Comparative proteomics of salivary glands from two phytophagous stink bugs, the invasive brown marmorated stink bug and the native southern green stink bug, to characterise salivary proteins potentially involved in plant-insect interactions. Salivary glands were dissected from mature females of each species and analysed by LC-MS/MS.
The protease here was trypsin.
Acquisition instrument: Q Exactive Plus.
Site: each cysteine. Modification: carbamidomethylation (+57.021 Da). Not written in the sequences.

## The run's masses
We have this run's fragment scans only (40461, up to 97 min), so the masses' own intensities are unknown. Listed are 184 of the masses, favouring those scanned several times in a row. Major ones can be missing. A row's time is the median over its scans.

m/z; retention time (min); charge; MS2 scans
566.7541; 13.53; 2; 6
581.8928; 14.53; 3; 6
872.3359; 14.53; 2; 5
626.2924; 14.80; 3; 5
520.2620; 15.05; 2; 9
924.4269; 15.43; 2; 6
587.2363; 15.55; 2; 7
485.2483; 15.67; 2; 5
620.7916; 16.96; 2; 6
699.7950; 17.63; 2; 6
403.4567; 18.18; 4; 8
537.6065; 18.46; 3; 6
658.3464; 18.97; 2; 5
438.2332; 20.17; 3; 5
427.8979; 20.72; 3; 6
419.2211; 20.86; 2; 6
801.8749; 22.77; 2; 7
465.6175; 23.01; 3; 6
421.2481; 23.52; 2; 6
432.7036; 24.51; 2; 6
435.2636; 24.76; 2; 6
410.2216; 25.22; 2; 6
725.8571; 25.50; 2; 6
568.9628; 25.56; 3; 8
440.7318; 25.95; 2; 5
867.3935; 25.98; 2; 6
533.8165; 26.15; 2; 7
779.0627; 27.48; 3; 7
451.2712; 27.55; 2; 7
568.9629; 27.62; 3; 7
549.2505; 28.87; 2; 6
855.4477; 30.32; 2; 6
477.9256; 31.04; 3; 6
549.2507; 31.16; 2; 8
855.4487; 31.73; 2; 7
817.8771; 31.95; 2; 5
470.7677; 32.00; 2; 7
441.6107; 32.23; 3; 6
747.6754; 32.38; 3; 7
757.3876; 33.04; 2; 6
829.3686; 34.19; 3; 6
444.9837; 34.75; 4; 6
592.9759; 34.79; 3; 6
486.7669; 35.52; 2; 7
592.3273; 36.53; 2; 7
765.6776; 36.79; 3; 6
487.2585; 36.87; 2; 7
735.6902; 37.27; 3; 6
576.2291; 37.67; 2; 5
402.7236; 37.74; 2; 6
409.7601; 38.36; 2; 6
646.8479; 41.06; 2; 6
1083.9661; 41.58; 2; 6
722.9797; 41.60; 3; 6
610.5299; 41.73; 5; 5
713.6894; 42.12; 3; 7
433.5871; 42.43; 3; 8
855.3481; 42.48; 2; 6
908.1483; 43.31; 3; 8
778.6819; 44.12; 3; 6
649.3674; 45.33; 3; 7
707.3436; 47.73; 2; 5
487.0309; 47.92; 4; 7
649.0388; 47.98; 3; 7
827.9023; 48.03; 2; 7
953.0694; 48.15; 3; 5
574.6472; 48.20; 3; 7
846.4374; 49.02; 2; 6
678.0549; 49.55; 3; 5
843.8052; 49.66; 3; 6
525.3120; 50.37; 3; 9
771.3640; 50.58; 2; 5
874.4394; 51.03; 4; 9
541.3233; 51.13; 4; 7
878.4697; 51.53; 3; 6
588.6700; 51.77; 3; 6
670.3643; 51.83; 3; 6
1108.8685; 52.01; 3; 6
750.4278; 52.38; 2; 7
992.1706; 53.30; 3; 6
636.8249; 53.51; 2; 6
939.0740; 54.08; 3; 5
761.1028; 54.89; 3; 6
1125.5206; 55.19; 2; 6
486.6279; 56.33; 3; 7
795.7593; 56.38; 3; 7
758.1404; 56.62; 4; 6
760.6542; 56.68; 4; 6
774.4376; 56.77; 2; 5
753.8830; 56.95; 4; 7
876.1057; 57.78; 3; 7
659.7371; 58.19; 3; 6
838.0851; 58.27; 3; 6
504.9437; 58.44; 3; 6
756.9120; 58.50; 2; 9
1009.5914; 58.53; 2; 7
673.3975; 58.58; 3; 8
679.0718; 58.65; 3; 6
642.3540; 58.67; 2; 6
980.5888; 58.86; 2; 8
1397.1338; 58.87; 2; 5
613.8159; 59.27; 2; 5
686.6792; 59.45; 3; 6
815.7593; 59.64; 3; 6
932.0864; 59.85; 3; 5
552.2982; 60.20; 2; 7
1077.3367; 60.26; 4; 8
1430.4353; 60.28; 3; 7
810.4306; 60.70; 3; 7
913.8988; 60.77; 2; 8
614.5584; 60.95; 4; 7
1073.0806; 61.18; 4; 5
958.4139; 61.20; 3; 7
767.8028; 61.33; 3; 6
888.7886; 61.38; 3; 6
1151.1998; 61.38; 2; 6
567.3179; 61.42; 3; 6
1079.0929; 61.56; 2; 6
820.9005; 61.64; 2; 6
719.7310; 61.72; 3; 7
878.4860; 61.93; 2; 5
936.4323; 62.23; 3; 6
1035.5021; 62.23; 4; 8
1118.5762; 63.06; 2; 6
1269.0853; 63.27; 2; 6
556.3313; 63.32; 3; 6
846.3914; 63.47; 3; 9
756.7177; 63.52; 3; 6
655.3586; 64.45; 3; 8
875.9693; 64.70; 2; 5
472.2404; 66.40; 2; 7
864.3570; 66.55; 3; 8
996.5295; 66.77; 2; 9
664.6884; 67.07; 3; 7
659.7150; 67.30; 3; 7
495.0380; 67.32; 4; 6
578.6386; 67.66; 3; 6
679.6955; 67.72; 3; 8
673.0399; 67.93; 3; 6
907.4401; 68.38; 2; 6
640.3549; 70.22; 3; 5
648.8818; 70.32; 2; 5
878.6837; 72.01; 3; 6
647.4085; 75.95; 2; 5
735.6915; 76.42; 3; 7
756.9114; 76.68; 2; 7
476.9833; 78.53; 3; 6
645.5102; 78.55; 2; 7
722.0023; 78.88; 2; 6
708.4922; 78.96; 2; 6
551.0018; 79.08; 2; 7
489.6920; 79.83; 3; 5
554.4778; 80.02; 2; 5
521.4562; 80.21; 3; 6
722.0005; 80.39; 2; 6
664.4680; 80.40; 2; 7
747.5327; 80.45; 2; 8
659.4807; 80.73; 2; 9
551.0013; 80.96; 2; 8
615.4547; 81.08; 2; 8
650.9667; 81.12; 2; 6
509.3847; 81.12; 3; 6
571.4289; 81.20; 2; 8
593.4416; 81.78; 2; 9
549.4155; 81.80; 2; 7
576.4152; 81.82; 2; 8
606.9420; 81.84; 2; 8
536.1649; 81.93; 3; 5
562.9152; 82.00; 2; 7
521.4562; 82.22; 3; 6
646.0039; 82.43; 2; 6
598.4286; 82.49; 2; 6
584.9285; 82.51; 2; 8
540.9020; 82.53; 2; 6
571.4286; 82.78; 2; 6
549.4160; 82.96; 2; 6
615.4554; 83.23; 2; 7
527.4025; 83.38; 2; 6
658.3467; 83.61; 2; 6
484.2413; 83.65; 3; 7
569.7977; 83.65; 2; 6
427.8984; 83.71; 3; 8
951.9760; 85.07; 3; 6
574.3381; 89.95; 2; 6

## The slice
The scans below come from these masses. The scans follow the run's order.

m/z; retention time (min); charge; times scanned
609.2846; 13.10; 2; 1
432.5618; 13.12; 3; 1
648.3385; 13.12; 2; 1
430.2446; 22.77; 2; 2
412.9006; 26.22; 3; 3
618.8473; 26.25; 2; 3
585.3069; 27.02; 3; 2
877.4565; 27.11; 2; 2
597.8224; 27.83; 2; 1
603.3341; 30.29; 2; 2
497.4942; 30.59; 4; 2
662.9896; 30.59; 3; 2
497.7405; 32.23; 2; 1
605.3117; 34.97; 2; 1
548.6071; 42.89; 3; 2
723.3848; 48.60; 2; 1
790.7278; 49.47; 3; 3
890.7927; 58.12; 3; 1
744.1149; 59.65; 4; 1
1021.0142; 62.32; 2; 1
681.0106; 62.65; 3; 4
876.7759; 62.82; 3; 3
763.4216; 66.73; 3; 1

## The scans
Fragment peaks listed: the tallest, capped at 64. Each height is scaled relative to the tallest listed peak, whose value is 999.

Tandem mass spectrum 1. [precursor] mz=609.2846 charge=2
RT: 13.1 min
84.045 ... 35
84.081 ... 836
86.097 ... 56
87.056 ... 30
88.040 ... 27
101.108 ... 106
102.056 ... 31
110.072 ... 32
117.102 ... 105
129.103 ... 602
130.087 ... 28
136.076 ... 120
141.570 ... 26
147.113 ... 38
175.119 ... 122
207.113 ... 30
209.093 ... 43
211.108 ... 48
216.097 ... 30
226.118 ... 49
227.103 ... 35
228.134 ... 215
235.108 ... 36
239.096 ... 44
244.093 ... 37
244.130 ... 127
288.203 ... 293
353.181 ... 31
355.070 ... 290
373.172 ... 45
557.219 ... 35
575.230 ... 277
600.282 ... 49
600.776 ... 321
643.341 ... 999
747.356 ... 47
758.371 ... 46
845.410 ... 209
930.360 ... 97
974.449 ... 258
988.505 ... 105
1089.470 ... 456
Best match: no peptide assigned

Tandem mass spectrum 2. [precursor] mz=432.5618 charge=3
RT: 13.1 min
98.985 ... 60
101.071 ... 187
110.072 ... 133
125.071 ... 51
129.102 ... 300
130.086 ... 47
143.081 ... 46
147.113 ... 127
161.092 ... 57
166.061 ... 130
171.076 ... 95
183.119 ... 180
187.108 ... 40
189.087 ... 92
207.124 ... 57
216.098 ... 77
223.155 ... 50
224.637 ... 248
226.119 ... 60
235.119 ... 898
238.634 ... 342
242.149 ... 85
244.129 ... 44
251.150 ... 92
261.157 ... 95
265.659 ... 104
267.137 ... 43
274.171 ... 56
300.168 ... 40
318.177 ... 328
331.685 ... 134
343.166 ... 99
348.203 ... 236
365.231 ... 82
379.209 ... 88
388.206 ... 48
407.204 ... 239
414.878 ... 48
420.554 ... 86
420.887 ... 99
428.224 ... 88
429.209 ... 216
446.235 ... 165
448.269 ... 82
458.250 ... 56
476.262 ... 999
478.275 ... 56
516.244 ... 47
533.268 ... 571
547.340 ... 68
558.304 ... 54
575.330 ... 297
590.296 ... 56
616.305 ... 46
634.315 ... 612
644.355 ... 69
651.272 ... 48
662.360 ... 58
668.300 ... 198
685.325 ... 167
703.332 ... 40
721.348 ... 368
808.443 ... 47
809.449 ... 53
Best match: PHIQVSTSQGNK, 0.99
Explained peaks: y1 (147.11); y2 (261.16); y3 (318.18); y4 (446.24); y5 (533.27); y5++ (267.14); y6 (634.32); y7 (721.35); b2 (235.12); b3 (348.20); b4 (476.26); b4++ (238.63); b5 (575.33); b6 (662.36); b6++ (331.69); y1-H2O (129.10); y1-NH3 (130.09); y2-NH3 (244.13); y3-H2O (300.17); y4-H2O (428.22); y4-NH3 (429.21); y5-NH3 (516.24); y6-H2O (616.31); y7-H2O (703.33); b4-H2O (458.25); b5-NH3 (558.30); b6-H2O (644.36); a2 (207.12); a4 (448.27); internal ST-CO (161.09); internal ST-H2O (171.08); internal VS (187.11); internal ST (189.09); internal SQ (216.10); internal HI-CO (223.16); internal IQ (242.15); internal HI (251.15); internal HIQ (379.21); internal HIQV (478.28); imm Q (101.07); imm H (110.07)

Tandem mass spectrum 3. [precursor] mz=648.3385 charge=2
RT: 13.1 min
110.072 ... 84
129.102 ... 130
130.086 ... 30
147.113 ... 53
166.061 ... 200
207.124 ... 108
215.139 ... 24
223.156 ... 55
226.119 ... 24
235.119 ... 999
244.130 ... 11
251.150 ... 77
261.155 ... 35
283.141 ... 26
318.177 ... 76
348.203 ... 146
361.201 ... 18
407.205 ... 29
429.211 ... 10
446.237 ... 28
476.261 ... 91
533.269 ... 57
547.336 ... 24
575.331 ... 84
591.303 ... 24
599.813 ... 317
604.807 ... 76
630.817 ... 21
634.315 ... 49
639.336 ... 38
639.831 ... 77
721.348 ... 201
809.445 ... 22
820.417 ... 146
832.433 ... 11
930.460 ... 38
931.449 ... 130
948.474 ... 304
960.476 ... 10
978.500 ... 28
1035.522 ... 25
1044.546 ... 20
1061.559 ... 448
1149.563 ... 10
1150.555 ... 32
The same neutral mass as scan 2, at another charge and at about the same time. Shared peaks include that scan's b5, y1, y2, y3, y4, y5, y6 and y7.
Best match: PHIQVSTSQGNK, 0.99
Explained peaks: y1 (147.11); y2 (261.16); y3 (318.18); y4 (446.24); y5 (533.27); y6 (634.32); y7 (721.35); y8 (820.42); y9 (948.47); y10 (1061.56); y11++ (599.81); b2 (235.12); b3 (348.20); b4 (476.26); b5 (575.33); b9 (978.50); b10 (1035.52); b11 (1149.56); y1-H2O (129.10); y1-NH3 (130.09); y2-NH3 (244.13); y4-NH3 (429.21); y9-H2O (930.46); y9-NH3 (931.45); y11-NH3++ (591.30); b8-H2O (832.43); a2 (207.12); a5 (547.34); parent-H2O++ (639.34); parent-NH3++ (639.83); internal HI-CO (223.16); internal HI (251.15); imm H (110.07)

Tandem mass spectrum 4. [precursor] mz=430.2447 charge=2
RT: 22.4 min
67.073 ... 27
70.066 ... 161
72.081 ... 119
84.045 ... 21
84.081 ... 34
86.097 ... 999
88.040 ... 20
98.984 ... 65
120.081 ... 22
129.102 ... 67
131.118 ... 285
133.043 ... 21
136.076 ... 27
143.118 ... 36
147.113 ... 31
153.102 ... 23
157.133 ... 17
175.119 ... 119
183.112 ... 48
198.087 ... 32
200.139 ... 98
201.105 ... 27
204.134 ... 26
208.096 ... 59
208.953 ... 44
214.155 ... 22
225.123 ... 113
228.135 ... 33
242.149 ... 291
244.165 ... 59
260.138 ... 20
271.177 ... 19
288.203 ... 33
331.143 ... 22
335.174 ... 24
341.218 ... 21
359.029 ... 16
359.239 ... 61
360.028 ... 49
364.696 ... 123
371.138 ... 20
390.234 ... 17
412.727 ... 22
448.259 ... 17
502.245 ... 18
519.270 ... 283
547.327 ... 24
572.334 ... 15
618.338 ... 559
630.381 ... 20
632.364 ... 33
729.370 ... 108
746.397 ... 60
Best match: LQVCALR, 0.98
Explained peaks: y1 (175.12); y2 (288.20); y3 (359.24); y4 (519.27); y4++ (260.14); y5 (618.34); y6 (746.40); b2 (242.15); b3 (341.22); y2-NH3 (271.18); y4-NH3 (502.25); y6-NH3 (729.37); b2-NH3 (225.12); a2 (214.16); internal QV-CO (200.14); internal QV (228.14); internal VCA (331.14); imm V (72.08); imm Q-NH3 (84.05); imm L/I (86.10); imm C(cam) (133.04)

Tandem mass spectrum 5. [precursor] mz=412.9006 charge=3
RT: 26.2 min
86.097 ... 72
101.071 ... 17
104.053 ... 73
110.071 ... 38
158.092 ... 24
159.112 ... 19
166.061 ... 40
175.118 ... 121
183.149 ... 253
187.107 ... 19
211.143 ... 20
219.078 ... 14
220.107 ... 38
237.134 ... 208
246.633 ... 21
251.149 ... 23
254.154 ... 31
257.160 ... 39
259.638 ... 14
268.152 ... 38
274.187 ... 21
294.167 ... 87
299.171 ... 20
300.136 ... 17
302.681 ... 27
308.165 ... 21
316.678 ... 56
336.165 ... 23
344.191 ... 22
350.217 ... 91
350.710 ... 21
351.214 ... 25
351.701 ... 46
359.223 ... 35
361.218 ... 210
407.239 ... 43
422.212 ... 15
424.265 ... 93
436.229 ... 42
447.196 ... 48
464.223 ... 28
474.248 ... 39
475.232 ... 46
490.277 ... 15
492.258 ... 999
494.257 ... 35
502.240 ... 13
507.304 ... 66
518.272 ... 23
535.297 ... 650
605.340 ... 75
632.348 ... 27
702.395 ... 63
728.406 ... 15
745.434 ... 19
Best match: VHIGQPIMSVR, 0.99
Explained peaks: y1 (175.12); y2 (274.19); y3 (361.22); y4 (492.26); y4++ (246.63); y5 (605.34); y6 (702.40); y6++ (351.70); b2 (237.13); b3 (350.22); b4 (407.24); b5 (535.30); b5++ (268.15); b6 (632.35); b6++ (316.68); b7 (745.43); y1-NH3 (158.09); y2-NH3 (257.16); y3-NH3 (344.19); y4-H2O (474.25); y4-NH3 (475.23); y5-H2O++ (294.17); b5-NH3 (518.27); b5-NH3++ (259.64); b6-NH3++ (308.17); b7-NH3 (728.41); a5 (507.30); internal SV-CO (159.11); internal PI-CO (183.15); internal SV (187.11); internal PI (211.14); internal MS (219.08); internal HI (251.15); internal IGQ (299.17); internal HIGQ (436.23); imm L/I (86.10); imm Q (101.07); imm M (104.05); imm H (110.07)

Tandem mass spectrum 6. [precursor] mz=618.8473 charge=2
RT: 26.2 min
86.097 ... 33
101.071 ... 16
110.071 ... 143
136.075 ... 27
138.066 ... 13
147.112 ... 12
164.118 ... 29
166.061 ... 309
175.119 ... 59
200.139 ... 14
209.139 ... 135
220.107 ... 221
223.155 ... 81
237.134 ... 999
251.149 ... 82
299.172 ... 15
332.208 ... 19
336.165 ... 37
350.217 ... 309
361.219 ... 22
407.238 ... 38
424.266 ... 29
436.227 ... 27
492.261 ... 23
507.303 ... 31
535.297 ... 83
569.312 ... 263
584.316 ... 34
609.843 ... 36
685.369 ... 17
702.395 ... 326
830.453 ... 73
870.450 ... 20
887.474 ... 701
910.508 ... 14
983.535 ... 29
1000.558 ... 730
The same neutral mass as scan 5, at another charge and at about the same time. Recurring here: that scan's b2, b3, b4, b5, y1, y3, y4 and y6.
Best match: VHIGQPIMSVR, 0.99
Explained peaks: y1 (175.12); y3 (361.22); y4 (492.26); y6 (702.40); y7 (830.45); y8 (887.47); y9 (1000.56); y10++ (569.31); b2 (237.13); b3 (350.22); b4 (407.24); b5 (535.30); y6-NH3 (685.37); y8-NH3 (870.45); y9-NH3 (983.54); b3-H2O (332.21); a2 (209.14); a5 (507.30); parent-H2O++ (609.84); internal HI-CO (223.16); internal HI (251.15); internal IGQ (299.17); internal HIGQ (436.23); imm L/I (86.10); imm Q (101.07); imm H (110.07)

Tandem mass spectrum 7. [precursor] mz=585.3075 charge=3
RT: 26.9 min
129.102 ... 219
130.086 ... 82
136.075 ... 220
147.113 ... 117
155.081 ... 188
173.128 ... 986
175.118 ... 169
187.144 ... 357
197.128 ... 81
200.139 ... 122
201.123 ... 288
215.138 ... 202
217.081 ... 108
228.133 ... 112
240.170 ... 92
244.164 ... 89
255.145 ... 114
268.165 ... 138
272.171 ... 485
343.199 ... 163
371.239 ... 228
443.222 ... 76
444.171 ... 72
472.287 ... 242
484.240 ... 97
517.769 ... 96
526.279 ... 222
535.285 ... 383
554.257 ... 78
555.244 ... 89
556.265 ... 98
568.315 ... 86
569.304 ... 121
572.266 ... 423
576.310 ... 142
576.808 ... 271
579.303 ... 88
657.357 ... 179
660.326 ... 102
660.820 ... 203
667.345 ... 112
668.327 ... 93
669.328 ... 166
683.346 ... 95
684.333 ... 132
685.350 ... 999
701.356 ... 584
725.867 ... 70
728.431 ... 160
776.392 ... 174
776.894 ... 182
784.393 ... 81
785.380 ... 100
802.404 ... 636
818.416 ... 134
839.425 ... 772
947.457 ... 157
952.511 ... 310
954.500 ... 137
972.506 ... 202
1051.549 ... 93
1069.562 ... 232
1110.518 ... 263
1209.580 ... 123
Best match: KGEQEIPGLTDNTVPR, 0.99
Explained peaks: y1 (175.12); y2 (272.17); y3 (371.24); y4 (472.29); y6 (701.36); y7 (802.40); y9 (972.51); y10 (1069.56); y10++ (535.29); b4 (443.22); b5 (572.27); b6 (685.35); b8 (839.43); b9 (952.51); y2-NH3 (255.15); y4-NH3++ (228.13); y5-H2O (568.32); y5-NH3 (569.30); y6-H2O (683.35); y6-NH3 (684.33); y7-H2O (784.39); y7-NH3 (785.38); y9-H2O (954.50); y10-H2O (1051.55); y10-H2O++ (526.28); b5-H2O (554.26); b5-NH3 (555.24); b6-H2O (667.35); b6-NH3 (668.33); a6 (657.36); parent-H2O+++ (579.30); internal PG (155.08); internal TV-CO (173.13); internal LT-CO (187.14); internal VP (197.13); internal TV (201.12); internal LT (215.14); internal TD (217.08); internal IPG (268.17); internal GEQE (444.17); internal PGLTD (484.24)

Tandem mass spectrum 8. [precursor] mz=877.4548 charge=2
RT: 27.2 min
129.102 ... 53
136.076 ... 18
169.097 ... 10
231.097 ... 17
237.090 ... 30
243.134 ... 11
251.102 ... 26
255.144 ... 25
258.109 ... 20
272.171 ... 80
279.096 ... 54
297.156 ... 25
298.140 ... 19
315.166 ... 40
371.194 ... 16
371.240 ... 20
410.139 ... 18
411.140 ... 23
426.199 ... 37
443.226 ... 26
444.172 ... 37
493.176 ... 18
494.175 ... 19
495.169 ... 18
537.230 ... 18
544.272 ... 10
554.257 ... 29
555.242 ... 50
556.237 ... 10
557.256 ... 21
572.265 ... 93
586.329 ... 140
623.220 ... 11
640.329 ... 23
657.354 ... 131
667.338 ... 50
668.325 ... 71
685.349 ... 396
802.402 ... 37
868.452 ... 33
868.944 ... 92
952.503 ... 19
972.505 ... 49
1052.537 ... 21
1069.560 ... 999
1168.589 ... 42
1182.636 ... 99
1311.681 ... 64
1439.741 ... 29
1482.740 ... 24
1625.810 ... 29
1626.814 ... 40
Same neutral mass as scan 7, at another charge and at about the same time. Recurring here: that scan's b5, b6, b9, y2, y3, y7, y9 and y10.
Best match: KGEQEIPGLTDNTVPR, 0.99
Explained peaks: y2 (272.17); y3 (371.24); y5 (586.33); y7 (802.40); y9 (972.51); y10 (1069.56); y11 (1182.64); y12 (1311.68); y13 (1439.74); y15 (1625.81); b3 (315.17); b4 (443.23); b5 (572.27); b6 (685.35); b9 (952.50); b11 (1168.59); b14 (1482.74); y2-NH3 (255.14); y10-NH3 (1052.54); b2-NH3 (169.10); b3-H2O (297.16); b3-NH3 (298.14); b4-NH3 (426.20); b5-H2O (554.26); b5-NH3 (555.24); b6-H2O (667.34); b6-NH3 (668.33); a5 (544.27); a6 (657.35); parent-H2O++ (868.45); parent-NH3++ (868.94); internal EI (243.13); internal EQ (258.11); internal QEI (371.19); internal GEQE (444.17); y15 isotope (1626.81)

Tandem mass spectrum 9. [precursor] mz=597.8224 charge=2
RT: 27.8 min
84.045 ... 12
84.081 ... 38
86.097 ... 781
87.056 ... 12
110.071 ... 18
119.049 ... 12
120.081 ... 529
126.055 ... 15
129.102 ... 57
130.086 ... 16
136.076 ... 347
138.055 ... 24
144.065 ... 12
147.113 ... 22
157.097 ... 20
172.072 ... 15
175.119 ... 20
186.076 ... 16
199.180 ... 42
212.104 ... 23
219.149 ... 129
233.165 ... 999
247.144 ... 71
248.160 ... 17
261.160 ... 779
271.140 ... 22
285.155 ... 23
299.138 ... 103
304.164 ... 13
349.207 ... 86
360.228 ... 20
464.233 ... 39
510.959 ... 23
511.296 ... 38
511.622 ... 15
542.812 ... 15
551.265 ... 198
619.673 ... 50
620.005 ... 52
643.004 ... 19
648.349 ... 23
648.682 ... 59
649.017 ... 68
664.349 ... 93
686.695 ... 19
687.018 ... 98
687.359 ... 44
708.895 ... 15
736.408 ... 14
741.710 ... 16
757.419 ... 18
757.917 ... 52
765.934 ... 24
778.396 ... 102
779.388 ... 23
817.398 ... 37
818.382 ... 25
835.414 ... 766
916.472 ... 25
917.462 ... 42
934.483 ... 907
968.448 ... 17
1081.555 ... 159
Best match: IFVGNLSDTTK, 0.99
Explained peaks: y1 (147.11); y2 (248.16); y3 (349.21); y4 (464.23); y5 (551.27); y6 (664.35); y7 (778.40); y8 (835.41); y9 (934.48); y10 (1081.56); b2 (261.16); b3 (360.23); y1-H2O (129.10); y1-NH3 (130.09); y8-H2O (817.40); y8-NH3 (818.38); y9-H2O (916.47); y9-NH3 (917.46); a2 (233.17); internal VG (157.10); internal GN (172.07); internal FV-CO (219.15); internal FV (247.14); internal VGN (271.14); internal GNL (285.16); internal FVG (304.16); imm K-NH3 (84.08); imm L/I (86.10); imm N (87.06); imm F (120.08)

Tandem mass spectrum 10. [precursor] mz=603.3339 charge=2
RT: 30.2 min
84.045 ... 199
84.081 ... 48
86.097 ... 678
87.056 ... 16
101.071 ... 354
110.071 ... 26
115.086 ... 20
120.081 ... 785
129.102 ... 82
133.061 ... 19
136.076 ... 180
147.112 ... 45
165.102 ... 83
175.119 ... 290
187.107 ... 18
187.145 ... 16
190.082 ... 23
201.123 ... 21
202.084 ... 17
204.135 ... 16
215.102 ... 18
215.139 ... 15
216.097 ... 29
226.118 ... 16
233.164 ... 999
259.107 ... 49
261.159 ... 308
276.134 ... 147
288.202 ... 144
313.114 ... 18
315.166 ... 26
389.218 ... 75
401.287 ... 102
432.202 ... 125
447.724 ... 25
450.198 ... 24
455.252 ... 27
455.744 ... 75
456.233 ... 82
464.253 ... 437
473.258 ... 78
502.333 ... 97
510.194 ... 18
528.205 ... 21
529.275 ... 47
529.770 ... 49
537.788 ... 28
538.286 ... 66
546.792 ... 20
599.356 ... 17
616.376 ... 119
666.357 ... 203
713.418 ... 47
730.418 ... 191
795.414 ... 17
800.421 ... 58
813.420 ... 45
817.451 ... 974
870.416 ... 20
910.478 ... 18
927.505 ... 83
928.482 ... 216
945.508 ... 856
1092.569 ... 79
Best match: LFQSNNTLLR, 0.99
Explained peaks: y1 (175.12); y2 (288.20); y3 (401.29); y4 (502.33); y5 (616.38); y6 (730.42); y7 (817.45); y8 (945.51); y8++ (473.26); y9 (1092.57); y9++ (546.79); b2 (261.16); b3 (389.22); y7-NH3 (800.42); y8-H2O (927.51); y8-NH3 (928.48); y8-H2O++ (464.25); y9-H2O++ (537.79); a2 (233.16); internal TL-CO (187.15); internal SN (202.08); internal TL (215.14); internal QS (216.10); internal FQ (276.13); imm Q-NH3 (84.05); imm L/I (86.10); imm N (87.06); imm Q (101.07); imm F (120.08)

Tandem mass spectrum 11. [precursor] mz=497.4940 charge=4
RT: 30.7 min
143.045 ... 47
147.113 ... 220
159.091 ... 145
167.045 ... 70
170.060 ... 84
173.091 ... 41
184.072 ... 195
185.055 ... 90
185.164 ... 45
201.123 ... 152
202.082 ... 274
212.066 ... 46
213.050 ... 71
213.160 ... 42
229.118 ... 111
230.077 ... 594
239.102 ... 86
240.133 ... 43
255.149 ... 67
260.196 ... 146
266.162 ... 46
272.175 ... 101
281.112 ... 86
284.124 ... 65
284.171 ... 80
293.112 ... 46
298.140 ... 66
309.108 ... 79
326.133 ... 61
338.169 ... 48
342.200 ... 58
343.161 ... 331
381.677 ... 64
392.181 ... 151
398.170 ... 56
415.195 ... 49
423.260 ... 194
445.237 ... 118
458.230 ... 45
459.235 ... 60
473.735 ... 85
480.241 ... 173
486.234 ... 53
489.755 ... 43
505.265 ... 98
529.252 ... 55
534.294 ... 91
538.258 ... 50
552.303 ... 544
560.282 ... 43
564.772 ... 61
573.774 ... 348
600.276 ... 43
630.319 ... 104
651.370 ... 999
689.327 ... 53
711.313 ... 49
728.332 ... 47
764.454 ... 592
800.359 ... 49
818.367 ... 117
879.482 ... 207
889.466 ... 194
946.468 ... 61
Best match: WLDANQLAEKEEFEHK, 0.99
Explained peaks: y1 (147.11); y2 (284.17); y4 (560.28); y5 (689.33); y6 (818.37); y7 (946.47); y7++ (473.74); y8++ (538.26); y9++ (573.77); y10++ (630.32); b3 (415.20); b4 (486.23); b5 (600.28); b6 (728.33); y2-H2O (266.16); y6-H2O (800.36); y8-H2O++ (529.25); y9-H2O++ (564.77); b6-NH3 (711.31); a2 (272.18); imm W (159.09)
Further peaks fit a co-eluting peptide: NDLVEYIK (2+), giving b2 (230.08); y2 (260.20); b3 (343.16); y3 (423.26); y4 (552.30); y5 (651.37); y6 (764.45); y7 (879.48)

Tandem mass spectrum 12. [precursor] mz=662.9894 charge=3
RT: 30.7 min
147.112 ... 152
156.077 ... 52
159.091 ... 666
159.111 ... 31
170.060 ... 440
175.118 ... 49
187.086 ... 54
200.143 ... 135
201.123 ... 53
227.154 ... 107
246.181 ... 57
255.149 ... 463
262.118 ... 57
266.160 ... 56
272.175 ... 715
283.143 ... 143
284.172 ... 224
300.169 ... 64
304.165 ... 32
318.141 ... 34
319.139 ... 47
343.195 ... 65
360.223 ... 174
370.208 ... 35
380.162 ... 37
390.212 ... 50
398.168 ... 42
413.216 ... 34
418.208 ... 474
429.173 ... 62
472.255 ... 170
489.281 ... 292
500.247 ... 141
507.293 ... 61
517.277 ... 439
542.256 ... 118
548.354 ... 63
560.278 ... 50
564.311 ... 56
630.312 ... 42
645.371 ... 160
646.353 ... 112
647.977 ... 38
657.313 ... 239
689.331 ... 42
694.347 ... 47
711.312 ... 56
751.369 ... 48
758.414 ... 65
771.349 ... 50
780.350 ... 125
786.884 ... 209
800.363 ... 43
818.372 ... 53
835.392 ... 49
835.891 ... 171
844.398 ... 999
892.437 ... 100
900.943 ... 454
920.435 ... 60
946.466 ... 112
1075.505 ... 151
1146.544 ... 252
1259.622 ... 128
Same neutral mass as scan 11, at another charge and at about the same time. Shared peaks include that scan's y1, y2, y4, y5, y6, y7 and y10++.
Best match: WLDANQLAEKEEFEHK, 0.99
Explained peaks: y1 (147.11); y2 (284.17); y3 (413.22); y4 (560.28); y5 (689.33); y6 (818.37); y7 (946.47); y8 (1075.51); y9 (1146.54); y10 (1259.62); y10++ (630.31); y11++ (694.35); y12++ (751.37); y13++ (786.88); y14++ (844.40); y15++ (900.94); b2 (300.17); y2-H2O (266.16); y6-H2O (800.36); y14-H2O++ (835.39); y14-NH3++ (835.89); y15-NH3++ (892.44); b6-NH3 (711.31); a2 (272.18); parent-NH3+++ (657.31); internal DANQ (429.17); imm W (159.09)

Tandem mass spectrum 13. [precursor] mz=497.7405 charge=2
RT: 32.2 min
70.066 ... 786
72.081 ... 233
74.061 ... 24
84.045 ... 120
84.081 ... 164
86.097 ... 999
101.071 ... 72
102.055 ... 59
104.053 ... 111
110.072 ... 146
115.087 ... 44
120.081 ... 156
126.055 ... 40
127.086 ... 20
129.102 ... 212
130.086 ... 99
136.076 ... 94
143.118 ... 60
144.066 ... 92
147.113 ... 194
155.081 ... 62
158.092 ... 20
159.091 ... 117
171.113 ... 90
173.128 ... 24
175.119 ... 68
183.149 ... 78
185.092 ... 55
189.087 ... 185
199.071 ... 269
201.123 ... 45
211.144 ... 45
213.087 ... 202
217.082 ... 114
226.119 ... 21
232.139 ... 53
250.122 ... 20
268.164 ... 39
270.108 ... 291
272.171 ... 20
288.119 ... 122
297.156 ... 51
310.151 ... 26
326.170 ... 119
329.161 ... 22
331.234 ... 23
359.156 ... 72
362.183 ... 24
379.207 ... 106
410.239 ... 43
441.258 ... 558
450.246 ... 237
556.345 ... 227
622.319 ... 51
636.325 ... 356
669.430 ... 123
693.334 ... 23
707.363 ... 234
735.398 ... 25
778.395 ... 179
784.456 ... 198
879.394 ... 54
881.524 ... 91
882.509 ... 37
Best match: DTAAWAFGR, 0.99
Explained peaks: y1 (175.12); y2 (232.14); y3 (379.21); y4 (450.25); y5 (636.33); y6 (707.36); y7 (778.40); b2 (217.08); b3 (288.12); b4 (359.16); y1-NH3 (158.09); y3-NH3 (362.18); y5-NH3++ (310.15); b2-H2O (199.07); b3-H2O (270.11); a2 (189.09); internal AAW (329.16); imm T (74.06); imm F (120.08); imm W (159.09)

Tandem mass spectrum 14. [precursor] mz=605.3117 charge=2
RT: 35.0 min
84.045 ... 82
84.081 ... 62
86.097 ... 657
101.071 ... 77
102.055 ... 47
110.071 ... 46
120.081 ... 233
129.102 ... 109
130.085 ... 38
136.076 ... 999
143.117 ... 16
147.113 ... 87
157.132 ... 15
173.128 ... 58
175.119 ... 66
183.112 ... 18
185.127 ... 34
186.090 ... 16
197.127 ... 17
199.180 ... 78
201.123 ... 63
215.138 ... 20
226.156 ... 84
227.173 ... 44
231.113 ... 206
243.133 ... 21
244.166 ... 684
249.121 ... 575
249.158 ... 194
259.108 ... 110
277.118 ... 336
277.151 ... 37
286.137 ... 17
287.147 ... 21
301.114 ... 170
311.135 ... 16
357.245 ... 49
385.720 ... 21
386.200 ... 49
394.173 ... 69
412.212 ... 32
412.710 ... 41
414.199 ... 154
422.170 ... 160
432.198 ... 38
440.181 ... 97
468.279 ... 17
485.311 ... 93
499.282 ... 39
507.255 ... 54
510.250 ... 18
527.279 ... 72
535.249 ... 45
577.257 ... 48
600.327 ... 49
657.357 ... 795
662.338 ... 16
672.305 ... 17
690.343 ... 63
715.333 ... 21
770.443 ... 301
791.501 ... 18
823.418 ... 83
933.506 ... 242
Best match: EFYIGDQIPK, 0.99
Explained peaks: y1 (147.11); y2 (244.17); y3 (357.25); y4 (485.31); y5 (600.33); y6 (657.36); y7 (770.44); y7++ (385.72); y8 (933.51); b2 (277.12); b3 (440.18); y1-H2O (129.10); y1-NH3 (130.09); y2-H2O (226.16); y4-NH3 (468.28); b2-H2O (259.11); b3-H2O (422.17); b4-H2O (535.25); a1 (102.06); a2 (249.12); internal IGD (286.14); internal GDQ (301.11); internal IGDQ (414.20); imm E-H2O (84.05); imm K-NH3 (84.08); imm L/I (86.10); imm Q (101.07); imm F (120.08); imm Y (136.08)

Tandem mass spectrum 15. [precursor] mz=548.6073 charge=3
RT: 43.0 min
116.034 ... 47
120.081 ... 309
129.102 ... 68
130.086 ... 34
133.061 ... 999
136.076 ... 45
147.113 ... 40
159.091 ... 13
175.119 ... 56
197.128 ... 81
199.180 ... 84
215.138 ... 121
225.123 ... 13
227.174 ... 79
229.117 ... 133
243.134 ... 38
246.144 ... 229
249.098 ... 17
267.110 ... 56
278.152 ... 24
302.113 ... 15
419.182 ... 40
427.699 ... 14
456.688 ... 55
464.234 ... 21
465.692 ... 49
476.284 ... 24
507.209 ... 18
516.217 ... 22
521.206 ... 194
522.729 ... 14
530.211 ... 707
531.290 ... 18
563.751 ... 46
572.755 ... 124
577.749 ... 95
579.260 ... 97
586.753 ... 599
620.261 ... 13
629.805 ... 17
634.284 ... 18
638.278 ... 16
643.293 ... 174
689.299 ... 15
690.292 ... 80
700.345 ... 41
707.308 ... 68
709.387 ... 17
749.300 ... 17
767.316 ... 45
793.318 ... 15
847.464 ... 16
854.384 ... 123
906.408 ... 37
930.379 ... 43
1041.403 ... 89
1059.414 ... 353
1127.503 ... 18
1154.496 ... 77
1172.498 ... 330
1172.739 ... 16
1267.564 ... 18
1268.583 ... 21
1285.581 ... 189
Best match: EHSFHEYEILILN, 0.99
Explained peaks: y1 (133.06); y2 (246.14); b2 (267.11); b6 (767.32); b7 (930.38); b7++ (465.69); b8 (1059.41); b8++ (530.21); b9 (1172.50); b9++ (586.75); b10 (1285.58); b10++ (643.29); y1-NH3 (116.03); y2-NH3 (229.12); b2-H2O (249.10); b5-H2O (620.26); b6-H2O (749.30); b7-H2O++ (456.69); b8-H2O (1041.40); b8-H2O++ (521.21); b9-H2O (1154.50); b9-H2O++ (577.75); b10-H2O (1267.56); b10-H2O++ (634.28); internal IL-CO (199.18); internal EI-CO (215.14); internal EI-H2O (225.12); internal IL (227.17); internal EI (243.13); imm F (120.08); imm Y (136.08)

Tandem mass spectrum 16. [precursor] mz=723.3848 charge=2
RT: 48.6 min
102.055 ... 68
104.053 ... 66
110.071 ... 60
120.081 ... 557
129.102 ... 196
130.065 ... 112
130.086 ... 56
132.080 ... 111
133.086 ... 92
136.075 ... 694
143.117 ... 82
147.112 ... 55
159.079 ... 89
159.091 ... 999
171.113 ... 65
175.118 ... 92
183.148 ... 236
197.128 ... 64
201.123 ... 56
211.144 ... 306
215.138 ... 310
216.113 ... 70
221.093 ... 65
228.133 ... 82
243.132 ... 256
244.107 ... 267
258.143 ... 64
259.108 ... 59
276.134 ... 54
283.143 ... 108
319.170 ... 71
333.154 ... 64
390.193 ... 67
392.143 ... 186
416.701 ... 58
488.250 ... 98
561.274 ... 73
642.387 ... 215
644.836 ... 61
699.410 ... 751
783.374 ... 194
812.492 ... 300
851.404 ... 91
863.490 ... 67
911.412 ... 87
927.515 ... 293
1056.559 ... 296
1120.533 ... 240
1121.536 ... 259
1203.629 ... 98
Best match: ELFEDIGPLIGSR, 0.99
Explained peaks: y1 (175.12); y3 (319.17); y6 (642.39); y7 (699.41); y8 (812.49); y9 (927.52); y10 (1056.56); y11 (1203.63); b2 (243.13); a1 (102.06); a2 (215.14); internal IGS (258.14); internal FED (392.14); imm F (120.08)

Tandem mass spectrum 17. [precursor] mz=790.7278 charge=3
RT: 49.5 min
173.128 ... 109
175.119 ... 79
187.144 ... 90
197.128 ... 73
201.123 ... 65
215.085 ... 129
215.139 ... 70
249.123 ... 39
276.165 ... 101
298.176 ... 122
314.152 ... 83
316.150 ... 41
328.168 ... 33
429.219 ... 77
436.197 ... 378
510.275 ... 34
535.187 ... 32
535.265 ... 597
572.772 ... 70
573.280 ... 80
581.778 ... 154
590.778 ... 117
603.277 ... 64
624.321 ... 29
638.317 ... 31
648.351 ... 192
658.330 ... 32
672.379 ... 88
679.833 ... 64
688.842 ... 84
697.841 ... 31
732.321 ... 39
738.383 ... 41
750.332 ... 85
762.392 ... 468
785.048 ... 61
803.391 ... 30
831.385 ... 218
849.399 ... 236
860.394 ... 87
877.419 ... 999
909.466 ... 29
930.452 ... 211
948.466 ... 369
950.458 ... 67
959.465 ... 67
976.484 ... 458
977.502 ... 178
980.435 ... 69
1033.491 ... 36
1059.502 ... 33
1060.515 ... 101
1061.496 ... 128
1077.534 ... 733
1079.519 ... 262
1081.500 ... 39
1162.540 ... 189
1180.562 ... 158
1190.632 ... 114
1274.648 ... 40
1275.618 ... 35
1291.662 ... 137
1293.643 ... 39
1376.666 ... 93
Best match: EFSKEEVVMTLTVDNIVCTR, 0.99
Explained peaks: y1 (175.12); y2 (276.17); y3 (436.20); y4 (535.27); y5 (648.35); y6 (762.39); y7 (877.42); y8 (976.48); y9 (1077.53); y10 (1190.63); y11 (1291.66); b6 (750.33); b7 (849.40); b8 (948.47); b9 (1079.52); b10 (1180.56); b10++ (590.78); b11 (1293.64); b12++ (697.84); y7-NH3 (860.39); y8-NH3 (959.47); y9-NH3 (1060.52); y11-NH3 (1274.65); b5-H2O (603.28); b6-H2O (732.32); b7-H2O (831.39); b8-H2O (930.45); b9-H2O (1061.50); b10-H2O (1162.54); b10-H2O++ (581.78); b11-H2O (1275.62); b11-H2O++ (638.32); b12-H2O (1376.67); b12-H2O++ (688.84); b13-H2O++ (738.38); b16-H2O++ (909.47); a2 (249.12); parent-NH3+++ (785.05); internal TV-CO (173.13); internal TL-CO (187.14); internal TL-H2O (197.13); internal TV (201.12); internal TL (215.14); internal TVD (316.15)

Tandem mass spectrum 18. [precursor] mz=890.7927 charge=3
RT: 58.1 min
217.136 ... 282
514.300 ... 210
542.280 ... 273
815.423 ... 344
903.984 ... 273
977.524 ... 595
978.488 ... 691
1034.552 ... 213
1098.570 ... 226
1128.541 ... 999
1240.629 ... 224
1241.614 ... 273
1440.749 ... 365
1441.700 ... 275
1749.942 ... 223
Best match: LMTEEIFGPVLSIYVYPDKDVNK, 0.90
Explained peaks: y7 (815.42); y8 (978.49); y10 (1240.63); y12 (1440.75); y15 (1749.94); y16++ (903.98); y17++ (977.52); b19++ (1098.57); a2 (217.14)

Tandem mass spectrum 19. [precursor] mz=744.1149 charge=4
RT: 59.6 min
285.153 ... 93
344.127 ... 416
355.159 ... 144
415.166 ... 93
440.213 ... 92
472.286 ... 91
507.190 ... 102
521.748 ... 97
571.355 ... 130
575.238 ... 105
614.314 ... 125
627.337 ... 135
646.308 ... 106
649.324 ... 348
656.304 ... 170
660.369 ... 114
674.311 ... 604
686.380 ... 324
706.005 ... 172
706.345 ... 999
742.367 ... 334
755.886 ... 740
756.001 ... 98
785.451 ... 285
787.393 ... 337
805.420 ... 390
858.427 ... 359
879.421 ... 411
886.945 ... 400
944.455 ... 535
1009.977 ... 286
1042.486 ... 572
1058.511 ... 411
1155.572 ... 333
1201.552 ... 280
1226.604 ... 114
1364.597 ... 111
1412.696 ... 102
Best match: GPEAYGVIAPMDYVVNAAIYHDIAHMR, 0.99
Explained peaks: y5 (627.34); y6 (742.37); y7 (879.42); y7++ (440.21); y8 (1042.49); y8++ (521.75); y9 (1155.57); y10 (1226.60); y11++ (649.32); y12++ (706.35); y13++ (755.89); y14++ (805.42); y15++ (886.95); y16++ (944.46); y17++ (1009.98); y18++ (1058.51); y18+++ (706.01); b4 (355.16); b6 (575.24); b7 (674.31); b8 (787.39); b9 (858.43); b12 (1201.55); b13 (1364.60); b7-H2O (656.30); internal VNA (285.15); internal PMD (344.13); internal PMDY (507.19)

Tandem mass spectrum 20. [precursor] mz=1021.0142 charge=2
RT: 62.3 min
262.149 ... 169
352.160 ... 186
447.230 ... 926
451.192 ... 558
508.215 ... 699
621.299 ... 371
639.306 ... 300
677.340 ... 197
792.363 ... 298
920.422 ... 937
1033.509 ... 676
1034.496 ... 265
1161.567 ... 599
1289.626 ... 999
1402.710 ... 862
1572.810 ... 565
Best match: EGGGPAGLLQQIQDMVGGASR, 0.99
Explained peaks: y2 (262.15); y5 (447.23); y7 (677.34); y8 (792.36); y9 (920.42); y10 (1033.51); y11 (1161.57); y12 (1289.63); y13 (1402.71); y15 (1572.81); b8 (639.31); b6-H2O (451.19); b7-H2O (508.22); b8-H2O (621.30)

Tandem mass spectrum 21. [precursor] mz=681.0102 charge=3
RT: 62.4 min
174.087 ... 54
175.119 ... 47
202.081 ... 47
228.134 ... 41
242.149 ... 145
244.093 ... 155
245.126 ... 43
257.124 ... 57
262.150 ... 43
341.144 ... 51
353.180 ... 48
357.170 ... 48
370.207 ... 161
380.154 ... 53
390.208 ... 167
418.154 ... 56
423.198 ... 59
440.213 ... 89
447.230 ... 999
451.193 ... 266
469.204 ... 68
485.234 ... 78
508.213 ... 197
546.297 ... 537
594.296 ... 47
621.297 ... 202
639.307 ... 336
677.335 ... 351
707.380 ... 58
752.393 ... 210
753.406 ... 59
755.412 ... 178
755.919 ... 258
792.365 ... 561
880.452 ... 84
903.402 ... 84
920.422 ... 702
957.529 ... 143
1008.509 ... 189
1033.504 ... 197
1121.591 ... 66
Same neutral mass as scan 20, in a different charge state and at about the same time. Shared peaks include scan 20's b8, y2, y5, y7, y8, y9 and y10.
Best match: EGGGPAGLLQQIQDMVGGASR, 0.99
Explained peaks: y1 (175.12); y2 (262.15); y4 (390.21); y5 (447.23); y6 (546.30); y7 (677.34); y8 (792.37); y9 (920.42); y10 (1033.50); b3 (244.09); b6 (469.20); b8 (639.31); b9 (752.39); b10 (880.45); b11 (1008.51); b12 (1121.59); y2-NH3 (245.13); y9-NH3 (903.40); b5-H2O (380.15); b6-H2O (451.19); b7-H2O (508.21); b8-H2O (621.30); internal LQ (242.15); internal QQ (257.12); internal LQQ (370.21); internal QIQD (485.23)

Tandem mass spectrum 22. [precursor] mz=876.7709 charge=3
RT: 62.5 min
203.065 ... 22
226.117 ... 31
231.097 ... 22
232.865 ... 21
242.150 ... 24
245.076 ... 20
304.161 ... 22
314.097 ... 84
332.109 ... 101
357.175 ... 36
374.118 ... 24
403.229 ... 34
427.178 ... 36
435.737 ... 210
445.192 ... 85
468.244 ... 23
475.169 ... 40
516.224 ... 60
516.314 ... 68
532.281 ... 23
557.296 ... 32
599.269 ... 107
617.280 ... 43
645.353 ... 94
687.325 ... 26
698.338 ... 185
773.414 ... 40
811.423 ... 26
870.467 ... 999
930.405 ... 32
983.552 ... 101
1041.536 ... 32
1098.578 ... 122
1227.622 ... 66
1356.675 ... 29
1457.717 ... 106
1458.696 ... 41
Best match: DSELATVLQDVTEEDIPQELVER, 0.99
Explained peaks: y2 (304.16); y3 (403.23); y4 (516.31); y5 (645.35); y6 (773.41); y7 (870.47); y7++ (435.74); y8 (983.55); y9 (1098.58); y10 (1227.62); y11 (1356.68); y12 (1457.72); b2 (203.07); b3 (332.11); b4 (445.19); b5 (516.22); b6 (617.28); b3-H2O (314.10); b4-H2O (427.18); b6-H2O (599.27); b7-H2O (698.34); b8-H2O (811.42); internal PQ (226.12); internal TE (231.10); internal LQ (242.15); internal ED (245.08); internal LQD (357.18); internal EED (374.12); internal IPQE (468.24); internal TEED (475.17)

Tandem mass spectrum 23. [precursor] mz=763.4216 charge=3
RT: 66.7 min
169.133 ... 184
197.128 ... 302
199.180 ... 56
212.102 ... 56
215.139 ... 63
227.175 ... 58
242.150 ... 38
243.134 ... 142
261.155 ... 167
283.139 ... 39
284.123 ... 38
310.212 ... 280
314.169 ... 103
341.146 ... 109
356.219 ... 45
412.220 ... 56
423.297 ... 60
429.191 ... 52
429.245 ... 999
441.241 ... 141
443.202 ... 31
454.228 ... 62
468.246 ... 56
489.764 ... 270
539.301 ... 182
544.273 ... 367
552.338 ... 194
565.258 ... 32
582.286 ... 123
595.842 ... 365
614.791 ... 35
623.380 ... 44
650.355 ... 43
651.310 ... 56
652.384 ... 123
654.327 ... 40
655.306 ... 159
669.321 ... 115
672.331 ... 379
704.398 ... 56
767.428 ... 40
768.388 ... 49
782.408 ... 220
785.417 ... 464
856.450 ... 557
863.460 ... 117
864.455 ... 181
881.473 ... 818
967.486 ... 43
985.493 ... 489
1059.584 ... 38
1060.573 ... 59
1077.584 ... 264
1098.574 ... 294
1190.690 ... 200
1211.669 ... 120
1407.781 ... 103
Best match: NPEIQSIVPVLLEALQDPANK, 0.98
Explained peaks: y2 (261.16); y4 (429.25); y5 (544.27); y6 (672.33); y7 (785.42); y8 (856.45); y9 (985.49); y10 (1098.57); y11 (1211.67); y13 (1407.78); y13++ (704.40); b2 (212.10); b3 (341.15); b4 (454.23); b5 (582.29); b6 (669.32); b7 (782.41); b8 (881.47); b10 (1077.58); b11 (1190.69); y4-NH3 (412.22); y6-H2O (654.33); y6-NH3 (655.31); y7-NH3 (768.39); y9-H2O (967.49); b5-NH3 (565.26); b6-H2O (651.31); b8-H2O (863.46); b8-NH3 (864.46); b10-H2O (1059.58); b10-NH3 (1060.57); internal VP-CO (169.13); internal VP (197.13); internal LL-CO (199.18); internal EI-CO (215.14); internal LL (227.18); internal IQ (242.15); internal EI (243.13); internal PAN (283.14); internal DPA (284.12); internal IVP (310.21); internal LEA (314.17); internal LLE (356.22); internal PVLL (423.30); internal PEIQ (468.25); internal PVLLE (552.34); internal PVLLEA (623.38)

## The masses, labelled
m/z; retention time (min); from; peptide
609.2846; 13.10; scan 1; no label
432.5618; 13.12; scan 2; PHIQVSTSQGNK
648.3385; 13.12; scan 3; PHIQVSTSQGNK
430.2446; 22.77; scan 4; LQVCALR
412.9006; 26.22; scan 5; VHIGQPIMSVR
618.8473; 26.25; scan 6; VHIGQPIMSVR
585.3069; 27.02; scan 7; KGEQEIPGLTDNTVPR
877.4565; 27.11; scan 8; KGEQEIPGLTDNTVPR
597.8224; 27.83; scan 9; IFVGNLSDTTK
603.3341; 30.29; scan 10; LFQSNNTLLR
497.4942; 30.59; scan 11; WLDANQLAEKEEFEHK
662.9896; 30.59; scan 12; WLDANQLAEKEEFEHK
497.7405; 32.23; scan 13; DTAAWAFGR
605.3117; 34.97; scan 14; EFYIGDQIPK
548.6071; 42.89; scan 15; EHSFHEYEILILN
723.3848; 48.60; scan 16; ELFEDIGPLIGSR
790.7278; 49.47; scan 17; EFSKEEVVMTLTVDNIVCTR
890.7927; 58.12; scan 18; LMTEEIFGPVLSIYVYPDKDVNK
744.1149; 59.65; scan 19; GPEAYGVIAPMDYVVNAAIYHDIAHMR
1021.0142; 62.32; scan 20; EGGGPAGLLQQIQDMVGGASR
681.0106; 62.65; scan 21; EGGGPAGLLQQIQDMVGGASR
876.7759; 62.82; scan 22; DSELATVLQDVTEEDIPQELVER
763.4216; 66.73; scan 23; NPEIQSIVPVLLEALQDPANK